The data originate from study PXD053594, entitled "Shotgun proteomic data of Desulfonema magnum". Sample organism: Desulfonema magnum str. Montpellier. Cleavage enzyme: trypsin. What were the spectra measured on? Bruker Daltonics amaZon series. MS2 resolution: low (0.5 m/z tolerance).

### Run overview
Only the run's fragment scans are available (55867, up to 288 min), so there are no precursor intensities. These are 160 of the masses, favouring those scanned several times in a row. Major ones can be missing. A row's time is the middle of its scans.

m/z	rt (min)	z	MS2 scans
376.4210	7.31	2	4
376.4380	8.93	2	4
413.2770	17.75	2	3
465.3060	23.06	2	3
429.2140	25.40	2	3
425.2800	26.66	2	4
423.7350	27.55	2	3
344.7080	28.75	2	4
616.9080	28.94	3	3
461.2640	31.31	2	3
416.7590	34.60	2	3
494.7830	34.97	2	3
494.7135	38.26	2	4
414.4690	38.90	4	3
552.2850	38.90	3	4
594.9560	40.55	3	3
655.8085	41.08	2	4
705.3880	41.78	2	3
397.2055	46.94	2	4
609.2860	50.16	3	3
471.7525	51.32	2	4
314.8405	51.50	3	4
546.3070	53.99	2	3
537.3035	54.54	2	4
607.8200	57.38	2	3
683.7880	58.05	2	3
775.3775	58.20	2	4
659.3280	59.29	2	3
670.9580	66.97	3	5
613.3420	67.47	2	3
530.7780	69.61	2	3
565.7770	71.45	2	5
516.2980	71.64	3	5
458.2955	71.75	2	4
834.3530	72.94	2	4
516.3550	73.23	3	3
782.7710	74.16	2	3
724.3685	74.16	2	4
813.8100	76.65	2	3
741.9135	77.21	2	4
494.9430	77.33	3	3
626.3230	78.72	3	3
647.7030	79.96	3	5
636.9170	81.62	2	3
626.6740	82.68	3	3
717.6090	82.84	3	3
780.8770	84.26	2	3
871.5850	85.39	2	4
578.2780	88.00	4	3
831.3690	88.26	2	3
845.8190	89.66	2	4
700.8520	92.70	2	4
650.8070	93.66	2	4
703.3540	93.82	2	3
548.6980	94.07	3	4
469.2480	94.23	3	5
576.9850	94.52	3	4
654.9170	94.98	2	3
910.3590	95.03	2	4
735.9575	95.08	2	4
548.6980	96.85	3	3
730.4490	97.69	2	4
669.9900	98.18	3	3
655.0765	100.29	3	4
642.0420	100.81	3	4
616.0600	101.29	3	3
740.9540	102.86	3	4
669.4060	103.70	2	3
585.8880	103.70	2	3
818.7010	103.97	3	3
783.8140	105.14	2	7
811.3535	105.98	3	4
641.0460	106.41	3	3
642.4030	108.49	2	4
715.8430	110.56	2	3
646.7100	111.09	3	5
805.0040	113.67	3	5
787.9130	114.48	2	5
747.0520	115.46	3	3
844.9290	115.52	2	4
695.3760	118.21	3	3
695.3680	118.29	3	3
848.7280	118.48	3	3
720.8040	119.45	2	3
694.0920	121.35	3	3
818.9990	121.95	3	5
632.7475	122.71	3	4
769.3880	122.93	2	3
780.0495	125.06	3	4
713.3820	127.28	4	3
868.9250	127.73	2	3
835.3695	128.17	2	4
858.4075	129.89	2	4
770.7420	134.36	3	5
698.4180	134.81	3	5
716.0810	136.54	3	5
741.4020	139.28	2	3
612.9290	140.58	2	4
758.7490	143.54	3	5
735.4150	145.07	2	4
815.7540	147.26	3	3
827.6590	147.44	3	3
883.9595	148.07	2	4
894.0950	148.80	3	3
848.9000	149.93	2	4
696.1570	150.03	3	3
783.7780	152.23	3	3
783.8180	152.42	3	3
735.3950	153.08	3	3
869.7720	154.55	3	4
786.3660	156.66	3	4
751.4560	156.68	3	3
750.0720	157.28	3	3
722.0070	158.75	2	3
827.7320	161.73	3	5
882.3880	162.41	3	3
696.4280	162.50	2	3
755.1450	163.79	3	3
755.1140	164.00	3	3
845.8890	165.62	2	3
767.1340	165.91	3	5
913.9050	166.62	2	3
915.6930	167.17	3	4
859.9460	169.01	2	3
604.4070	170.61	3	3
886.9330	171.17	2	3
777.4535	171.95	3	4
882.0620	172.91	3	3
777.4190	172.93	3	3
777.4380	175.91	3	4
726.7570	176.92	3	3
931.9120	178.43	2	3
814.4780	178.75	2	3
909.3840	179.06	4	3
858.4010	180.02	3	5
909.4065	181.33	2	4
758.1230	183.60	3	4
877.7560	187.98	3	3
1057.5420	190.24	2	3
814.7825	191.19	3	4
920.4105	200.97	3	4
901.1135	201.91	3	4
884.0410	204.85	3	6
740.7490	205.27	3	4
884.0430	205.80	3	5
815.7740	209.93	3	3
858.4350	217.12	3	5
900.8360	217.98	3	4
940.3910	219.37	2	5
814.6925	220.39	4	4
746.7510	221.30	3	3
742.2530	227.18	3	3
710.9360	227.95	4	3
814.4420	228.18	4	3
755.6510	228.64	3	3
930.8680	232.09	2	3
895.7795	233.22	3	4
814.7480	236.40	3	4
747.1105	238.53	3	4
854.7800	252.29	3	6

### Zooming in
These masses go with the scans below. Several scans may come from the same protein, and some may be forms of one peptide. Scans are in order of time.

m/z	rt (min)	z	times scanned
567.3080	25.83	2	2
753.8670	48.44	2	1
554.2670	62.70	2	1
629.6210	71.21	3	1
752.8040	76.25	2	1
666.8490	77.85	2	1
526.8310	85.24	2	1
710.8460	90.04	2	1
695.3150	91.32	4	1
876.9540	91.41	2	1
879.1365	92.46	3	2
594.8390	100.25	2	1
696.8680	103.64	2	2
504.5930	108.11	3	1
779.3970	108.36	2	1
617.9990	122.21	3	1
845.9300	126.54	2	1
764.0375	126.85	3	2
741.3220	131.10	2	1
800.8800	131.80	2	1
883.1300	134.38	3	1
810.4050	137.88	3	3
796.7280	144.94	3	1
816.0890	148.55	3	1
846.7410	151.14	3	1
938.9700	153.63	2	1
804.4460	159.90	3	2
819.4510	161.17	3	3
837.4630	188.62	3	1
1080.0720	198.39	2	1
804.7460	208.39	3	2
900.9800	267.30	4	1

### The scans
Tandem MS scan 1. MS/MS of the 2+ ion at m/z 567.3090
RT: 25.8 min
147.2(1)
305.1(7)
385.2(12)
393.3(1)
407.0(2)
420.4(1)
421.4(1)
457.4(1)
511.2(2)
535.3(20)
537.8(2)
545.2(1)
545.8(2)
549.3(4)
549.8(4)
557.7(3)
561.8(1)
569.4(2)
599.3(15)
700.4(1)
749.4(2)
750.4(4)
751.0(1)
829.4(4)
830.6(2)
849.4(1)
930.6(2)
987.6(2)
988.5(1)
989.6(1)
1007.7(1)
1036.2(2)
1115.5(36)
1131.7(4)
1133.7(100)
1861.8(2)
Peptide candidates: unknown

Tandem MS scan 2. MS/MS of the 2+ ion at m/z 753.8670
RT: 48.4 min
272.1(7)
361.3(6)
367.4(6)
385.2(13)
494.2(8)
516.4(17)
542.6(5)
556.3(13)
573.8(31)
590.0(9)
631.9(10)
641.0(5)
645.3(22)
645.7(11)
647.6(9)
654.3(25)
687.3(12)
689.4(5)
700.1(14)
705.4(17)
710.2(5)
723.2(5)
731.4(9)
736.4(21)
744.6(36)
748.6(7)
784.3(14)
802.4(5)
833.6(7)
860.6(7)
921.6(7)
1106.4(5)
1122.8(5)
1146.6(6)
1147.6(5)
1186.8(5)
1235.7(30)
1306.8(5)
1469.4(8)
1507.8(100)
Peptide candidates:
1. SIC(cam)PQHHMMLPR 0.99
Protein: Glutaconyl-CoA decarboxylase, subunit alpha (gcdA, A0A975BV09)
Annotated peaks:
ion	m/z
y2	272.1
b3	361.3
y3-H2O	367.4
y3	385.2
y4	516.4
y9++	573.8
y5	647.6
y10++	654.3
b6-H2O	705.4
b6	723.2
p-H2O++	744.6
y6	784.3
b7	860.6
y7	921.6
b9	1122.8
y9	1146.6
y9 isotope	1147.6
b10	1235.7
y10	1306.8

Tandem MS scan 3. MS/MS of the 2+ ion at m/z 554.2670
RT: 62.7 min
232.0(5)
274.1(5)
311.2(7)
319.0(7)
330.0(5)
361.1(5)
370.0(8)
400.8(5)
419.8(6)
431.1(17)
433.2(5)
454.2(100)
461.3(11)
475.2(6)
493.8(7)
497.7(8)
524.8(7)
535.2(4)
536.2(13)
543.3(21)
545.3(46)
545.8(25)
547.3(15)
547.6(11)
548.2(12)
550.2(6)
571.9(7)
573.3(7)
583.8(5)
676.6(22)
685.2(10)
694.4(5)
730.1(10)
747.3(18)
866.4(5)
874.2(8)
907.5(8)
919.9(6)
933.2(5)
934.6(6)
Peptide candidates:
1. LSC(cam)AESWVR 0.98
Protein: Nitrite/sulfite reductase (dnm_009930, A0A975GKT0)
Annotated peaks:
ion	m/z
b3	361.1
y7++	454.2
b5-H2O	543.3
p-H2O++	545.3
y4	547.3
y5	676.6
y6	747.3
y7	907.5

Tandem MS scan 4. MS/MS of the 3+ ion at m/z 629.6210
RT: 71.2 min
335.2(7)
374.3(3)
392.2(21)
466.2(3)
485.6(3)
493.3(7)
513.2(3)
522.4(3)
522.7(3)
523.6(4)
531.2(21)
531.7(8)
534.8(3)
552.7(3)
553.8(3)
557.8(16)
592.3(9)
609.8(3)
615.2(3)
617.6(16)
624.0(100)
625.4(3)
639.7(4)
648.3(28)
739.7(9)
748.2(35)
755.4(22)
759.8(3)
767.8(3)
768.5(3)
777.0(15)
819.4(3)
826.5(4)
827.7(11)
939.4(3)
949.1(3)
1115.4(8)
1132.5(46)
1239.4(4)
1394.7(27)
Peptide candidates:
1. GC(cam)QHSTGGYLAYVTGTSK 0.90
Protein: Acetate--CoA ligase (acsA1, A0A975BJM0)
Annotated peaks:
ion	m/z
y3	335.2
y4-H2O	374.3
y4	392.2
y5	493.3
b10-H2O++	522.4
b10++	531.2
b11-H2O++ or y16+++	557.8
y6	592.3
p-H2O+++	624.0
b12++	648.3
b14-H2O++ or b14-NH3++	739.7
b14++	748.2
y7	755.4
b15++	777.0
y8	826.5
b16++	827.7
y9	939.4
b11	1132.5
b13	1394.7

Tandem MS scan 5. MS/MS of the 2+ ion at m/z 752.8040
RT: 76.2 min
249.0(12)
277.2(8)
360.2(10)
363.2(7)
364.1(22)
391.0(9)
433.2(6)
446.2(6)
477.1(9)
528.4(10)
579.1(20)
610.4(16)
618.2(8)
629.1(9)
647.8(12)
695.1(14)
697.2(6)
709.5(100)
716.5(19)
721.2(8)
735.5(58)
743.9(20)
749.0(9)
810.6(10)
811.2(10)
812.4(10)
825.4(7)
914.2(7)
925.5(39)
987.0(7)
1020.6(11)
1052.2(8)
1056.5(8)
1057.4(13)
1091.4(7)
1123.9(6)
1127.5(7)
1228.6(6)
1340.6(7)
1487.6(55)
Peptide candidates:
1. FTEAMDDDFNTAK 0.99
Protein: Cysteine--tRNA ligase (cysS2, A0A975GS41)
Annotated peaks:
ion	m/z
b2	249.0
b3-H2O	360.2
y4	433.2
y11++	629.1
b6 or y6	695.1
p-H2O++	743.9
y7	810.6
y8	925.5
y9	1056.5
y10	1127.5

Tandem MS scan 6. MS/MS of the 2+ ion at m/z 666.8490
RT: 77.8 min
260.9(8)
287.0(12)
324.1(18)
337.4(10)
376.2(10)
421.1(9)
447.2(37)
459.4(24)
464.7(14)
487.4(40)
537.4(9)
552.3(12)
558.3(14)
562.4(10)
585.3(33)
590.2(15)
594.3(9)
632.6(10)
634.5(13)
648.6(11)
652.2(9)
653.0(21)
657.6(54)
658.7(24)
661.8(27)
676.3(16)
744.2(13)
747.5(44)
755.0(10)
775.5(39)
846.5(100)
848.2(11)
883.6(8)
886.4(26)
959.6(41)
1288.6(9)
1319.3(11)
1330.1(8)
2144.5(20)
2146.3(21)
Peptide candidates:
1. YPIIAVNDAQTK 0.99
Protein: Adenosylhomocysteinase (ahcY, A0A975GNU8)
Annotated peaks:
ion	m/z
b2	260.9
y3	376.2
y4	447.2
a4	459.4
b4	487.4
b5	558.3
y5	562.4
y11++	585.3
y6	676.3
y7	775.5
y8	846.5
b8	886.4
y9	959.6

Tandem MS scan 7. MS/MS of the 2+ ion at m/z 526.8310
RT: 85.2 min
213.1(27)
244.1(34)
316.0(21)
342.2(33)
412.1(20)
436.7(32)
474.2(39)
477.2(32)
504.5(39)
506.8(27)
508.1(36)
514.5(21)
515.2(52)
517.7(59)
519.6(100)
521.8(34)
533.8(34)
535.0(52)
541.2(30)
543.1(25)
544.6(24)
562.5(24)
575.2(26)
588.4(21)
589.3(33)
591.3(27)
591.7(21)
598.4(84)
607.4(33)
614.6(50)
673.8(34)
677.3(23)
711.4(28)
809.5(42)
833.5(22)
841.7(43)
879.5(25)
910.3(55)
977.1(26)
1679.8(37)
Peptide candidates:
1. IVELSPGLPK 0.60
Protein: Lon protease (lon2, A0A975BLD8), if the peptide is right
Annotated peaks:
ion	m/z
b2	213.1
y2	244.1
b3	342.2
p-H2O++	517.7
y6	598.4
y7	711.4
b8	809.5

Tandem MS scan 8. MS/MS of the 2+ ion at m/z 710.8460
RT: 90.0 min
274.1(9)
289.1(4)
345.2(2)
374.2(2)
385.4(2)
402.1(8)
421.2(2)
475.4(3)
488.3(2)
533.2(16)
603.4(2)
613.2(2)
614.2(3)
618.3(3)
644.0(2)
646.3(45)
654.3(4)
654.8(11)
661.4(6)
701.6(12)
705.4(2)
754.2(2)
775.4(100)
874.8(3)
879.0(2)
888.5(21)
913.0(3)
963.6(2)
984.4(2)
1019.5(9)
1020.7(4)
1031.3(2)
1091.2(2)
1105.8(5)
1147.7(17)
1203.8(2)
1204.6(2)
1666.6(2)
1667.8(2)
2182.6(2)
Peptide candidates:
1. LC(cam)GAMIPEEMAAK 0.99
Protein: Methylenetetrahydrofolate reductase (metF, A0A975GSR5)
Annotated peaks:
ion	m/z
b2	274.1
y3	289.1
a4	374.2
b4	402.1
b5	533.2
a6	618.3
b6	646.3
y12++	654.8
y6-NH3	661.4
p-H2O++	701.6
y7	775.4
y8	888.5
y9	1019.5
y9 isotope	1020.7
y11	1147.7

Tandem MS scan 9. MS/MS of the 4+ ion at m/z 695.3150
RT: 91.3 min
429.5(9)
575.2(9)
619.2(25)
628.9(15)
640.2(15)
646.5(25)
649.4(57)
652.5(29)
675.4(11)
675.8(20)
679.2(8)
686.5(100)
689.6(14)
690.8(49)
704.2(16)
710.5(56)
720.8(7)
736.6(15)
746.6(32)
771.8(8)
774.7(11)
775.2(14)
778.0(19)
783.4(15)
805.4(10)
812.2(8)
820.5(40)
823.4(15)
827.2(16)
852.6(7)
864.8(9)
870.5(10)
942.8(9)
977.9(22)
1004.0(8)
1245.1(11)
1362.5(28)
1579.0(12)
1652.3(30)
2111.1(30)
Peptide candidates:
1. WLEIGAHDIEHADHDGSASSPDVYR isolated at M+1 0.90
Protein: Pyruvate carboxyltransferase family protein (dnm_037070, A0A975GP93)
Annotated peaks:
ion	m/z
b17+++	628.9
y5	649.4
b6-H2O or b18+++	652.5
b12++	686.5
p-H2O++++	690.8
b20+++	710.5
y6	736.6
b22-H2O+++	775.2
y7-H2O	805.4
y7	823.4
y24+++	864.8
b15++	870.5
b17++	942.8
b18++	977.9
b20-H2O	2111.1

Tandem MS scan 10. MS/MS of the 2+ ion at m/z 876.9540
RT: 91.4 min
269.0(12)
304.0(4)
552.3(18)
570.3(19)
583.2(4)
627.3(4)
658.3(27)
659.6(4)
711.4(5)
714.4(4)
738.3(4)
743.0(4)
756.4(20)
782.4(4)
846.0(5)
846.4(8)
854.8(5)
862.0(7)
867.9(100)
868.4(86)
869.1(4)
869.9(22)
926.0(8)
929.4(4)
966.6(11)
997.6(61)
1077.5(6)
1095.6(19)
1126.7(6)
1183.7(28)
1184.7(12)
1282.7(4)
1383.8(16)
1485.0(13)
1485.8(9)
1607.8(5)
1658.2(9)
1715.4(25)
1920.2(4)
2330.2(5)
Peptide candidates:
1. HMTTVGEPIEPEVWK 0.99
Protein: Acetate--CoA ligase (acsA1, A0A975BJM0)
Annotated peaks:
ion	m/z
b2	269.0
b5-H2O	552.3
b5	570.3
y10-H2O++	583.2
b6	627.3
y5	658.3
b7-H2O	738.3
y13++	743.0
b7	756.4
p-H2O++	867.9
b9	966.6
y8	997.6
b10-H2O	1077.5
b10	1095.6
y9	1126.7
y10	1183.7
y10 isotope	1184.7
y11	1282.7
y12	1383.8
y13	1485.0

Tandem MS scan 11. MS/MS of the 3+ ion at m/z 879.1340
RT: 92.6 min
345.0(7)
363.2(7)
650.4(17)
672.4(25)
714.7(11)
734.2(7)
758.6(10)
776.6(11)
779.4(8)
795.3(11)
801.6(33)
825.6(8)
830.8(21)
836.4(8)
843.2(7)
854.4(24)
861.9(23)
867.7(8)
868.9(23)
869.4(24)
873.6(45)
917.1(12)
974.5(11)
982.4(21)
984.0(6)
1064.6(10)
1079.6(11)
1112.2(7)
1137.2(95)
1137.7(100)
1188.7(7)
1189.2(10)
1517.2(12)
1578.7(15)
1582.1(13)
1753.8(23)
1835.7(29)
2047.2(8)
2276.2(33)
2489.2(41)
Peptide candidates:
1. FSKPEVDEFKEAGLEEKPSEVIK 0.99
Protein: FMN-binding protein (dnm_057680, A0A975GQ59)
Annotated peaks:
ion	m/z
b3	363.2
y12++	650.4
y6	672.4
y13++	714.7
y20+++	758.6
y14++	779.4
y21-H2O+++	795.3
y15-H2O++	843.2
y16++	917.1
y17++	974.5
b17++	982.4
b9 or y19-H2O++	1079.6
y20++	1137.2
b21++	1188.7
b16	1835.7
y18	2047.2
b22	2489.2

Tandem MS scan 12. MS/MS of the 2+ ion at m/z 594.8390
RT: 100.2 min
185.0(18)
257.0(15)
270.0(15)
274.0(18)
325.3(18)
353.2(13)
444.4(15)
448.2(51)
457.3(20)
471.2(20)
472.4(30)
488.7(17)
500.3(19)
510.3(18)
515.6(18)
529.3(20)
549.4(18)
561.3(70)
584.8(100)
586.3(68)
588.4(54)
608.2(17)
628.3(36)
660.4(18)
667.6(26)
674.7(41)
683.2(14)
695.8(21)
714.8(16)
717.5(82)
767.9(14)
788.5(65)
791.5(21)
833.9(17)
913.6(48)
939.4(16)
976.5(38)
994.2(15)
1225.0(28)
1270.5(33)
Peptide candidates:
1. VLGMAGVLDSAR 0.60
2. VIGMAGVLDSAR 0.35
Protein: Malate dehydrogenase (mdh1, A0A975BMF4)
Annotated peaks, assuming the first:
ion	m/z
y4	448.2
b5	472.4
y10++	488.7
b6	529.3
y5	561.3
b7	628.3
y6	660.4
y7	717.5
y8	788.5
y10	976.5

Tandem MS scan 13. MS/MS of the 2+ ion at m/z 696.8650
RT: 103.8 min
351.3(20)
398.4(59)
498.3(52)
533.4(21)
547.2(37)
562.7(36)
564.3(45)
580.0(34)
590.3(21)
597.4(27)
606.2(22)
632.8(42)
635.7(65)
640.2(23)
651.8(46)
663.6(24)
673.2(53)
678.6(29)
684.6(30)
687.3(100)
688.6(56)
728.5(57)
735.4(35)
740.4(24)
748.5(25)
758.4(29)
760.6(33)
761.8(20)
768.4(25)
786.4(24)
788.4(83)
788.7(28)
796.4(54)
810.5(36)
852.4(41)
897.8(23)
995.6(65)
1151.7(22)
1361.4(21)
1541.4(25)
Peptide candidates:
1. KLGVPGEDVFFGK 0.99
Protein: Thioredoxin reductase (trxB, A0A975BGA6)
Annotated peaks:
ion	m/z
y3	351.3
b4	398.4
y4	498.3
y5	597.4
y12++	632.8
a8	768.4
b8	796.4
y9	995.6
y11	1151.7

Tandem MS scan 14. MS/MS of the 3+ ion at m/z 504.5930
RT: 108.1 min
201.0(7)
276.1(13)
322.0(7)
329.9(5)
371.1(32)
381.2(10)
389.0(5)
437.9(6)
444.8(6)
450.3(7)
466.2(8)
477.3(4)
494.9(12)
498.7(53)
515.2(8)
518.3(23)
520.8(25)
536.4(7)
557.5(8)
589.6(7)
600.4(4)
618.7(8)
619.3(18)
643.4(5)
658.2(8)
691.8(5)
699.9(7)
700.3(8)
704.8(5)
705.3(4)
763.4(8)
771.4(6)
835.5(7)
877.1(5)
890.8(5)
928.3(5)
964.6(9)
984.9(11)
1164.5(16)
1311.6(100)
Peptide candidates:
1. LSFEFFPPRDEK 0.99
Protein: Methylenetetrahydrofolate reductase (metF, A0A975GSR5)
Annotated peaks:
ion	m/z
b2	201.0
y2	276.1
y6++	371.1
y9+++	389.0
y10+++	437.9
y7++	444.8
b4	477.3
p-H2O+++	498.7
y8++	518.3
b10++	619.3
y11++	699.9
b6	771.4
y9	1164.5
y10	1311.6

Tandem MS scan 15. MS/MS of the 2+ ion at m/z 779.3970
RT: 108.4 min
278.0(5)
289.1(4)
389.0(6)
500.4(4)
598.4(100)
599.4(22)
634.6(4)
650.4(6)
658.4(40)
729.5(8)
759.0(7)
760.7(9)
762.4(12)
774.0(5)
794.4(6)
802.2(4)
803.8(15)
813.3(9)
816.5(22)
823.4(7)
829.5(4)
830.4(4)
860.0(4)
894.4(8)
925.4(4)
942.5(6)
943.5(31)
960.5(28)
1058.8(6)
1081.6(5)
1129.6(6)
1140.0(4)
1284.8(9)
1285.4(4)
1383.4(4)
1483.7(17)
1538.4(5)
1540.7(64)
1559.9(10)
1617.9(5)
Peptide candidates:
1. IEWANQSMPVLNR 0.99
Protein: Adenosylhomocysteinase (ahcY, A0A975GNU8)
Annotated peaks:
ion	m/z
y2	289.1
b4	500.4
y5	598.4
y5 isotope	599.4
y11++	658.4
y6	729.5
y7	816.5
b7	829.5
b8-H2O	942.5
b8-NH3	943.5
b8	960.5
y10	1129.6

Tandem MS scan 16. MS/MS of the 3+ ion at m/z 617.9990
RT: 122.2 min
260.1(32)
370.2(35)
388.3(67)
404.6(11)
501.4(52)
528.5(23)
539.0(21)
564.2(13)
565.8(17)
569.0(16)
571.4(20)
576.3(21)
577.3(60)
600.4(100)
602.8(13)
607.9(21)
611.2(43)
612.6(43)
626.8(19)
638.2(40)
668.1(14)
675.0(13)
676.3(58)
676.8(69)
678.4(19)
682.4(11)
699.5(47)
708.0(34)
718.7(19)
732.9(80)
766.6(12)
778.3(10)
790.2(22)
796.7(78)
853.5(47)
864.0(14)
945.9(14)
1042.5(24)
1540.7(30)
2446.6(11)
Peptide candidates:
1. KC(cam)VDEFGADMVVLQLK 0.99
Protein: Acetyl-CoA decarbonylase/synthase complex, subunit delta (cdhD, A0A975BGJ1)
Annotated peaks:
ion	m/z
y2	260.1
y3-H2O or b3-H2O	370.2
y3	388.3
y4	501.4
y10-H2O++	528.5
b10-NH3++	569.0
b10++	577.3
y5	600.4
y11++	611.2
b11++	626.8
b12++	676.3
y6-NH3	682.4
y6	699.5
y13++ or b13++	732.9
b14++	796.7
b15++	853.5

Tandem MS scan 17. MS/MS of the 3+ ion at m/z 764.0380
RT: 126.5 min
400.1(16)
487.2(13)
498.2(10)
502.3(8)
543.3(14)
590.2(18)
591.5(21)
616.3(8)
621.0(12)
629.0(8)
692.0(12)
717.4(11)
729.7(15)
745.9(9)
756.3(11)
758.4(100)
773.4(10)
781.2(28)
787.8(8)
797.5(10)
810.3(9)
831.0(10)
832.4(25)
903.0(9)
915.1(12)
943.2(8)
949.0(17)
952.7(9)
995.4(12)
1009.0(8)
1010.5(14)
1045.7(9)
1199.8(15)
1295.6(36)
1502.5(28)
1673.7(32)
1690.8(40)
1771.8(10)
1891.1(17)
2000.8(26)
Peptide candidates:
1. SIAQSLEEGPVAIYDTNDDPR 0.99
Protein: GAF domain-containing protein (dnm_049550, A0A975BPD6)
Annotated peaks:
ion	m/z
b4	400.1
b5	487.2
y8++ or b10-H2O++	498.2
y4	502.3
y10++	590.2
y5	616.3
y6	717.4
b7 or b14++	729.7
p-H2O+++	758.4
y14++	781.2
b15++	787.8
y7	832.4
b18++	952.7
y8	995.4
y19++	1045.7
b13	1295.6
y15-NH3	1673.7
y15	1690.8
y17	1891.1

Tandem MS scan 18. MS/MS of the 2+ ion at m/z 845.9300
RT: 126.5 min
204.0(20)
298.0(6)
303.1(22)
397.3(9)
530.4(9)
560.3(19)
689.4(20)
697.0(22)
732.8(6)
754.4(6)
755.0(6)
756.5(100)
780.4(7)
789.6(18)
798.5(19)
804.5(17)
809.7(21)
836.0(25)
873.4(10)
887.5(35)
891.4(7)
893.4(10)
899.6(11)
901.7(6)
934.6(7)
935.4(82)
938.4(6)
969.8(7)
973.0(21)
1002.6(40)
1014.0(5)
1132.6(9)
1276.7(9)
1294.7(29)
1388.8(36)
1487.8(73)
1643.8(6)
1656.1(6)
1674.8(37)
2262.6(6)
Peptide candidates:
1. AILVYEDMPENIVGK 0.99
Protein: CBS domain-containing protein (dnm_014110, A0A975BH42)
Annotated peaks:
ion	m/z
y2	204.0
b3	298.0
y3	303.1
b4	397.3
y5	530.4
b5	560.3
b6	689.4
y7	756.5
b7	804.5
y8	887.5
b8	935.4
y9	1002.6
y11-H2O	1276.7
y11	1294.7
b12	1388.8
b13	1487.8

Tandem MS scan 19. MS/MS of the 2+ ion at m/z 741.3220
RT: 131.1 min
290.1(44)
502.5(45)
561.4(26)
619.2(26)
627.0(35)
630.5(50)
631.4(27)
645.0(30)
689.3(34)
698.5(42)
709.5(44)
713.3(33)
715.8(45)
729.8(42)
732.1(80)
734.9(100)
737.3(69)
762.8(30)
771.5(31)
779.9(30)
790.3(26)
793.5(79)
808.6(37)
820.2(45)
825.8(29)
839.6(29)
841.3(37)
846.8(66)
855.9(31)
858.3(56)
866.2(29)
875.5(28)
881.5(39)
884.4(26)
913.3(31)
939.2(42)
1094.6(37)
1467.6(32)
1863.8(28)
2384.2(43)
Peptide candidates:
1. (pyro)-QDEEGFYQIVDR 0.90
Protein: AMP-dependent synthetase/ligase (dnm_067740, A0A975BSC3)
Annotated peaks:
ion	m/z
y2	290.1
y4	502.5
y10-H2O++	619.2
y5	630.5
y5 isotope	631.4
b6	689.3
p-H2O++	732.1
y6	793.5

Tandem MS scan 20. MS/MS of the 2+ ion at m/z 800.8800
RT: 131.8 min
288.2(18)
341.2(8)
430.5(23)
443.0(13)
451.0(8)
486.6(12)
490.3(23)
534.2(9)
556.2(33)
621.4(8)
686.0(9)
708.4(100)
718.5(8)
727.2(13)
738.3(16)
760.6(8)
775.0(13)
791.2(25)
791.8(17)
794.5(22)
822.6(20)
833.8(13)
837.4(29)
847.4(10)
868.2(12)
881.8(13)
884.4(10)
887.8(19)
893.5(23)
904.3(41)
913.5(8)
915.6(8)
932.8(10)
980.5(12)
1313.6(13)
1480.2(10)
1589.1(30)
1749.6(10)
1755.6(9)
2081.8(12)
Peptide candidates:
1. YGMVDEVVSMSDIR 0.90
Protein: Glutaconyl-CoA decarboxylase, subunit alpha (gcdA, A0A975BV09)
Annotated peaks:
ion	m/z
y2	288.2
b4	451.0
y4	490.3
y5	621.4
y6	708.4
p-H2O++	791.8
b7	794.5
b8	893.5
b9	980.5
b12	1313.6

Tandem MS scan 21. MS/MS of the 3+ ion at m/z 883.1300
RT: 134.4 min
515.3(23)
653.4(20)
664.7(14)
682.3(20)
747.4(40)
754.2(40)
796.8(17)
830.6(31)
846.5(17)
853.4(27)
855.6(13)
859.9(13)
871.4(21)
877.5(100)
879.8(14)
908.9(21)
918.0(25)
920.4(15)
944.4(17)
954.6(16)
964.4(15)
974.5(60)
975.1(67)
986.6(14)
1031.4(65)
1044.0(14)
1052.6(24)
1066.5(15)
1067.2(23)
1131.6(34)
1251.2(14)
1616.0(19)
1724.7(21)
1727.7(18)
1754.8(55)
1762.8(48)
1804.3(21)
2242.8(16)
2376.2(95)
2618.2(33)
Peptide candidates:
1. ASLDEAINQLVMGHHQSLIVTQDK 0.90
Protein: CBS domain-containing protein (dnm_014110, A0A975BH42)
Annotated peaks:
ion	m/z
y11++	653.4
b7-H2O or y12++	682.3
y13++	747.4
y14++	796.8
y22+++	830.6
y15++	853.4
y23+++	859.9
p-H2O+++	877.5
y16-H2O++ or y16-NH3++	908.9
y16++	918.0
b18-H2O++ or b18-NH3++	964.4
y17++	974.5
y9 or y18++	1031.4
y19++	1066.5
b23++	1251.2
y21	2376.2

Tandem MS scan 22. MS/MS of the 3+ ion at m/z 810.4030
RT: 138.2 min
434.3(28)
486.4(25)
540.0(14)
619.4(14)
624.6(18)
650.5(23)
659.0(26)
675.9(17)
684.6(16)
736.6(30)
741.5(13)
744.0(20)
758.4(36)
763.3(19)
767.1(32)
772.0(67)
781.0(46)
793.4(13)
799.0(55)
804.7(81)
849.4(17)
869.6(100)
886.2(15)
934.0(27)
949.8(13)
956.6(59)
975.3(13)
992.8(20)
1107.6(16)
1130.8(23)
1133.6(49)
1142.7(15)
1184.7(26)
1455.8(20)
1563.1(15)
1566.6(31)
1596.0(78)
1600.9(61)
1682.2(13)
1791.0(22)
Peptide candidates:
1. GIGASAMGFGHSLISSSPIDVNLAK 0.90
Protein: Acetyl-CoA decarbonylase/synthase complex, subunit delta (cdhD, A0A975BGJ1)
Annotated peaks:
ion	m/z
b14++	650.5
b17-H2O++	772.0
b17++	781.0
p-H2O+++	804.7
b10	849.4
y8	869.6
b19++	886.2
y9	956.6
y11	1130.8
b16-H2O	1455.8

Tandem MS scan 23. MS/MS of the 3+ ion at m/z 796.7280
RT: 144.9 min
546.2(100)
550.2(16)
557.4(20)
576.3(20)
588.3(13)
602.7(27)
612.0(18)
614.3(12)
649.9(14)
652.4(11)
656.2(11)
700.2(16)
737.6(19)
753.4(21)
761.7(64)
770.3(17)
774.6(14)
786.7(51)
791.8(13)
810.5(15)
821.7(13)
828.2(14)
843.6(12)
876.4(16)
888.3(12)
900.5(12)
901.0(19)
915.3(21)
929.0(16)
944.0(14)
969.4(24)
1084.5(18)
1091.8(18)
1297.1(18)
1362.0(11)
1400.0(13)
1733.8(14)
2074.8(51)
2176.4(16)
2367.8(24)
Peptide candidates:
1. NVVDEVIMGQVLPC(cam)GYGQNPAK 0.90
Protein: Acetyl-CoA acetyltransferase (atoB, A0A975BPU3)
Annotated peaks:
ion	m/z
y10++	546.2
y5 or b5	557.4
y11++	602.7
y6	614.3
y12++	652.4
b6	656.2
y15++	810.5
b16++	888.3
b8	900.5
y10	1091.8

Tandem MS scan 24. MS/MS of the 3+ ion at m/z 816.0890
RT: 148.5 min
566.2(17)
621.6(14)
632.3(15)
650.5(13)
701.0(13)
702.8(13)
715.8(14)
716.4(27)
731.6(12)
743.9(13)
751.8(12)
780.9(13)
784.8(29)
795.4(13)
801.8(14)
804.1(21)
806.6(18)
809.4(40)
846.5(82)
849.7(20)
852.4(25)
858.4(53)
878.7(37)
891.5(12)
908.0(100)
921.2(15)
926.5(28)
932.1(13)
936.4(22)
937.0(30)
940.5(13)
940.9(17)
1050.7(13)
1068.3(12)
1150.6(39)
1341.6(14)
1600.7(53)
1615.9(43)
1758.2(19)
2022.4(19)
Peptide candidates:
1. DRVPVVWFQDTSGIDVGDIAEK 0.99
Protein: Glutaconyl-CoA decarboxylase, subunit alpha (gcdA, A0A975BV09)
Annotated peaks:
ion	m/z
y6	632.3
y7	731.6
y8	846.5
b15-H2O++ or b15-NH3++	849.7
b7	852.4
b15++	858.4
b16++	908.0
b17++	936.4
y17++	940.9
b19++	1050.7
b21++	1150.6
b14	1600.7

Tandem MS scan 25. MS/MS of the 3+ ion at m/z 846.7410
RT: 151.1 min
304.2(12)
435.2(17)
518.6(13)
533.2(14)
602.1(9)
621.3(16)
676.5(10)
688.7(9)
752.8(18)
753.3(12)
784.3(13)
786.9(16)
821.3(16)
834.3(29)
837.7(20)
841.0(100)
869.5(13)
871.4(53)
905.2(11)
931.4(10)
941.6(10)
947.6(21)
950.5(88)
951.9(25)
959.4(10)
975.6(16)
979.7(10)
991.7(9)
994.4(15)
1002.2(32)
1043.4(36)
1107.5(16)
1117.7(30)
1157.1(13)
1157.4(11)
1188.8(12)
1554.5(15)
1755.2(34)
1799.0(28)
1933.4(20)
Peptide candidates:
1. IIVDPTTGGLGYGMEYSYSVMER 0.90
Protein: Acetyl-CoA decarbonylase/synthase complex, subunit delta (cdhD, A0A975BGJ1)
Annotated peaks:
ion	m/z
y2	304.2
y3	435.2
y5	621.3
y11++	676.5
b14++	688.7
b15++	752.8
y6	784.3
p-H2O+++	841.0
y7	871.4
y17-H2O++	941.6
y17++	950.5
b18++	959.4
b20-H2O++	1043.4
y20++	1107.5
y16	1799.0

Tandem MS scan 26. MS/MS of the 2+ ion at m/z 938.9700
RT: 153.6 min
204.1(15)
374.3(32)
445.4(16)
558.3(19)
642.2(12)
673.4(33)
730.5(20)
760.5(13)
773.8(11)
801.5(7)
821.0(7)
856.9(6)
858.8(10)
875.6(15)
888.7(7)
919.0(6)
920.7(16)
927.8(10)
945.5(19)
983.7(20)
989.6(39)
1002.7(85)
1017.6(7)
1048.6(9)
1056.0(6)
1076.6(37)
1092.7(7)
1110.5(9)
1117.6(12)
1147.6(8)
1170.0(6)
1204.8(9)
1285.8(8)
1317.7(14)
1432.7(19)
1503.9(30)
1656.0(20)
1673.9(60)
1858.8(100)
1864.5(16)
Peptide candidates:
1. AFIDLLSDGGSAGDIAGIGK 0.99
Protein: Acetyl-CoA decarbonylase/synthase complex, subunit delta (cdhD, A0A975BGJ1)
Annotated peaks:
ion	m/z
y2	204.1
y4	374.3
y5	445.4
y6	558.3
y7 or b6	673.4
y8	730.5
b7	760.5
y17++	773.8
y9	801.5
y18-H2O++	821.0
b8	875.6
y10	888.7
y11	945.5
b10	989.6
y12	1002.7
a11	1048.6
b11	1076.6
y13	1117.6
b12	1147.6
b13 or y14	1204.8
y15	1317.7
b15	1432.7
b16	1503.9
b18-H2O	1656.0
b18	1673.9

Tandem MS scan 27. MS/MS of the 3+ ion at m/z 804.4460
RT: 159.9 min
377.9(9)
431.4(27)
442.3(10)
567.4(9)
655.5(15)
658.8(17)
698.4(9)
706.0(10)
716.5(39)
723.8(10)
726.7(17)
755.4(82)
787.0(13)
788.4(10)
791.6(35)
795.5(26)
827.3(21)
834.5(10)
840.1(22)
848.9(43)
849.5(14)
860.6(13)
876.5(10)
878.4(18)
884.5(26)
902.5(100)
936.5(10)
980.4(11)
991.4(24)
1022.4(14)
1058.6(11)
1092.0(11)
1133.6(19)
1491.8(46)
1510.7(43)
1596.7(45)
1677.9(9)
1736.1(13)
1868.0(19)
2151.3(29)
Peptide candidates:
1. LAIVGLKEEDIDNVWGDLGLNK 0.90
Protein: Nitrite/sulfite reductase (dnm_009930, A0A975GKT0)
Annotated peaks:
ion	m/z
y4	431.4
b6	567.4
y7-H2O	698.4
b13++	706.0
y7	716.5
b14++	755.4
b15++	848.9
y8-H2O	884.5
y8	902.5
b9-NH3	936.5
b18++	991.4
b15-H2O	1677.9
b17	1868.0
b20	2151.3

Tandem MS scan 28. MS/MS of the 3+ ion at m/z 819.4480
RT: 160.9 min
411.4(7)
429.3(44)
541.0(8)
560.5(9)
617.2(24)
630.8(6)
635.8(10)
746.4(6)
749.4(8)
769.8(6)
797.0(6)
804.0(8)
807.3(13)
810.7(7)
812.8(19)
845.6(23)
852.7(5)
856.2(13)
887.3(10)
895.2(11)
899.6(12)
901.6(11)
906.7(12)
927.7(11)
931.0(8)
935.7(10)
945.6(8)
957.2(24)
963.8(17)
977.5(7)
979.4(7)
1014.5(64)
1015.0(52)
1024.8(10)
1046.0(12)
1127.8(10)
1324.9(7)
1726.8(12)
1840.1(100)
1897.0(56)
Peptide candidates:
1. LAEKELC(cam)DVVLIDIVEGMPQGK 0.90
Protein: Malate dehydrogenase (mdh1, A0A975BMF4)
Annotated peaks:
ion	m/z
y4-H2O	411.4
y4	429.3
y5	560.5
y6	617.2
b11++	635.8
y7	746.4
y14++	749.4
y15++	807.3
y8	845.6
b15++	856.2
y16++	887.3
b18++	1014.5
b16	1840.1
b17	1897.0

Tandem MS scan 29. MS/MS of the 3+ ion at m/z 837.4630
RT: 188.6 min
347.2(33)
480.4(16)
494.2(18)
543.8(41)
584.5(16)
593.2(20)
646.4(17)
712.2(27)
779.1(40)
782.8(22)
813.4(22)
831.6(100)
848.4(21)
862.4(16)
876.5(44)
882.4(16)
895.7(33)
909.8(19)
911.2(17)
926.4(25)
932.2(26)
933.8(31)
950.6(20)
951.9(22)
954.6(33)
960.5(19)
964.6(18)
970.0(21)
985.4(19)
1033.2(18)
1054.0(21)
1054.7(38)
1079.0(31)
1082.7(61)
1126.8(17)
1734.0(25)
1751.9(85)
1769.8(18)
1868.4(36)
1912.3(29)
Peptide candidates:
1. SGRDDVDELVVPVADIAIELGSIK 0.90
Protein: 2-oxoglutarate synthase subunit KorC (korC, A0A975BQ48)
Annotated peaks:
ion	m/z
y3	347.2
b9++	494.2
b10++	543.8
b11-H2O++	584.5
b11++	593.2
y6	646.4
y8-NH3	813.4
p-H2O+++	831.6
b17++	876.5
y18-H2O++	932.2
b20++	1054.0
b21++	1082.7
b17-H2O	1734.0
b17	1751.9

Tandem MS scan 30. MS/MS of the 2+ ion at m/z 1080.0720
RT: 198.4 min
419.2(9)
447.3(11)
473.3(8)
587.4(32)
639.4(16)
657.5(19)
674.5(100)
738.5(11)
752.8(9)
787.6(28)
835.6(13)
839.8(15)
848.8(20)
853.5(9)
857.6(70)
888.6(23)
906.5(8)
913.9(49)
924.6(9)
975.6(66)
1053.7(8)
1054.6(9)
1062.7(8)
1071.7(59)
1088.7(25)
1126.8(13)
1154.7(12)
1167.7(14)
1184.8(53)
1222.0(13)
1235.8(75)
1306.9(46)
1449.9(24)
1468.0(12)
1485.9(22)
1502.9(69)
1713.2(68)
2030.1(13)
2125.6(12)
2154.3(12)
Peptide candidates:
1. EGFIPLPVAFISTISNQGIR 0.99
Protein: FMN-binding protein (dnm_057680, A0A975GQ59)
Annotated peaks:
ion	m/z
b4	447.3
y4	473.3
y5	587.4
b6-H2O	639.4
b6	657.5
y6	674.5
y7	787.6
b8-H2O	835.6
b8	853.5
y8	888.6
b9-H2O	906.5
y17++	913.9
b9	924.6
y9	975.6
b10-H2O	1053.7
b10-NH3	1054.6
y10	1088.7
b11	1184.8
y11	1235.8
y12	1306.9
b14-H2O	1468.0
b14	1485.9
y14	1502.9
y16	1713.2
y19	2030.1

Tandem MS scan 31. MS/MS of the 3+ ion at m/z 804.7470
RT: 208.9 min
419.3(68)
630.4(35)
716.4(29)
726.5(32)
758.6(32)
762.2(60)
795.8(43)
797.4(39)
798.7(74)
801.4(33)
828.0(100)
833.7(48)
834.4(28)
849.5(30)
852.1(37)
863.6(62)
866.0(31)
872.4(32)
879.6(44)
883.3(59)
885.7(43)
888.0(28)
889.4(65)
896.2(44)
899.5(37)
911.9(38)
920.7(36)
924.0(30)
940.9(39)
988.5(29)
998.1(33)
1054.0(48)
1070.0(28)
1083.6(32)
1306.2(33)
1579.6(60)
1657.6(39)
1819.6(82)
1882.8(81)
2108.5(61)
Peptide candidates:
1. GILMEATGAVTYLMAGSDVLIMR 0.60
Protein: Acetyl-CoA decarbonylase/synthase complex, subunit delta (cdhD, A0A975BGJ1), if the peptide is right
Annotated peaks:
ion	m/z
y3	419.3
b7	716.4
b14++	726.5
b15++	762.2
y7	833.7
b17++	834.4
y17++	899.5
b19++	940.9
b20-H2O++	988.5
b21++	1054.0

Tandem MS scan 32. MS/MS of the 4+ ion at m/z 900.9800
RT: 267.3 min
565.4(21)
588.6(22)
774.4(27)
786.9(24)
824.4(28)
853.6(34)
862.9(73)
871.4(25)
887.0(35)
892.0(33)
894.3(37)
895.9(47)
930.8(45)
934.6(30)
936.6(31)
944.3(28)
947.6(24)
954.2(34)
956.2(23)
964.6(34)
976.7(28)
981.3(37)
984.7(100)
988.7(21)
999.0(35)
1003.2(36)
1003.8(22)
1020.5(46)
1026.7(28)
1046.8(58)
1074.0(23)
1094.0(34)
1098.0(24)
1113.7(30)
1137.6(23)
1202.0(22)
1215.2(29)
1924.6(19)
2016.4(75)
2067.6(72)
Peptide candidates: none found

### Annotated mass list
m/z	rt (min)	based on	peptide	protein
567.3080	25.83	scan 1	unlabelled	-
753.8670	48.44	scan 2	SIC(cam)PQHHMMLPR	gcdA
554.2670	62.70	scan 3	LSC(cam)AESWVR	Nitrite/sulfite reductase (A0A975GKT0)
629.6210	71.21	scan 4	GC(cam)QHSTGGYLAYVTGTSK	acsA1
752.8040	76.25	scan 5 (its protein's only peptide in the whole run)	FTEAMDDDFNTAK	cysS2 (rests on one peptide)
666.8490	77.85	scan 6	YPIIAVNDAQTK	ahcY
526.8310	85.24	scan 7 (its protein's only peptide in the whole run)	IVELSPGLPK (uncertain)	lon2, if the peptide is right (rests on one peptide)
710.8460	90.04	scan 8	LC(cam)GAMIPEEMAAK	metF
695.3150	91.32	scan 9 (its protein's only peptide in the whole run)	WLEIGAHDIEHADHDGSASSPDVYR isolated at M+1	Pyruvate carboxyltransferase family protein (A0A975GP93) (rests on one peptide)
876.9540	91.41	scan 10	HMTTVGEPIEPEVWK	acsA1
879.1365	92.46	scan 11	FSKPEVDEFKEAGLEEKPSEVIK	FMN-binding protein (A0A975GQ59)
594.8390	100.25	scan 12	VLGMAGVLDSAR (I or L uncertain)	mdh1
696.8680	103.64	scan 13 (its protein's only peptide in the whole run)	KLGVPGEDVFFGK	trxB (rests on one peptide)
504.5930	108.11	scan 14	LSFEFFPPRDEK	metF
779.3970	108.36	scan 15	IEWANQSMPVLNR	ahcY
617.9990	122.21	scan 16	KC(cam)VDEFGADMVVLQLK	cdhD
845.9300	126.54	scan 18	AILVYEDMPENIVGK	CBS domain-containing protein (A0A975BH42)
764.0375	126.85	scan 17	SIAQSLEEGPVAIYDTNDDPR	GAF domain-containing protein (A0A975BPD6)
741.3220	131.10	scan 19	(pyro)-QDEEGFYQIVDR	AMP-dependent synthetase/ligase (A0A975BSC3)
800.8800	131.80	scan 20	YGMVDEVVSMSDIR	gcdA
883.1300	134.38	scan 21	ASLDEAINQLVMGHHQSLIVTQDK	CBS domain-containing protein (A0A975BH42)
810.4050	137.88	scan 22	GIGASAMGFGHSLISSSPIDVNLAK	cdhD
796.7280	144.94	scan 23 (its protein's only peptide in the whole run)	NVVDEVIMGQVLPC(cam)GYGQNPAK	atoB (rests on one peptide)
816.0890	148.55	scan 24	DRVPVVWFQDTSGIDVGDIAEK	gcdA
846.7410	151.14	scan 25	IIVDPTTGGLGYGMEYSYSVMER	cdhD
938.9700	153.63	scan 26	AFIDLLSDGGSAGDIAGIGK	cdhD
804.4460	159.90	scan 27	LAIVGLKEEDIDNVWGDLGLNK	Nitrite/sulfite reductase (A0A975GKT0)
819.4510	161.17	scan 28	LAEKELC(cam)DVVLIDIVEGMPQGK	mdh1
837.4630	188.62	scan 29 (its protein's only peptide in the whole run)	SGRDDVDELVVPVADIAIELGSIK	korC (rests on one peptide)
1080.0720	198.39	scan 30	EGFIPLPVAFISTISNQGIR	FMN-binding protein (A0A975GQ59)
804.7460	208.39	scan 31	GILMEATGAVTYLMAGSDVLIMR (uncertain)	cdhD, if the peptide is right
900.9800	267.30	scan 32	unlabelled	-

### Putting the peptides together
- Scans 2, 20 and 24: 3 peptides of Glutaconyl-CoA decarboxylase, subunit alpha (gcdA, A0A975BV09). These scans cover residues 402-423, 533-546 and 562-573 of its 577 residues.
- Scans 3 and 27: 2 peptides of Nitrite/sulfite reductase (dnm_009930, A0A975GKT0). These scans cover residues 57-78 and 134-142 of its 218 residues.
- Scans 4 and 10: 2 peptides of Acetate--CoA ligase (acsA1, A0A975BJM0). These scans cover residues 294-311 and 402-416 of its 677 residues.
- Scans 6 and 15: 2 peptides of Adenosylhomocysteinase (ahcY, A0A975GNU8). These scans cover residues 18-30 and 169-180 of its 418 residues.
- Scans 8 and 14: 2 peptides of Methylenetetrahydrofolate reductase (metF, A0A975GSR5). These scans cover residues 15-26 and 221-233 of its 292 residues.
- Scans 11 and 30: 2 peptides of FMN-binding protein (dnm_057680, A0A975GQ59). These scans cover residues 9-28 and 85-107 of its 202 residues.
- Scans 12 and 28: 2 peptides of Malate dehydrogenase (mdh1, A0A975BMF4). These scans cover residues 21-42 and 140-151 of its 310 residues.
- Scans 16, 22, 25 and 26: 4 peptides of Acetyl-CoA decarbonylase/synthase complex, subunit delta (cdhD, A0A975BGJ1). These scans cover residues 82-97, 165-189, 205-227 and 307-326 of its 516 residues. Scan 31 may belong here too.
- Scans 18 and 21: 2 peptides of CBS domain-containing protein (dnm_014110, A0A975BH42). These scans cover residues 48-62 and 139-162 of its 187 residues.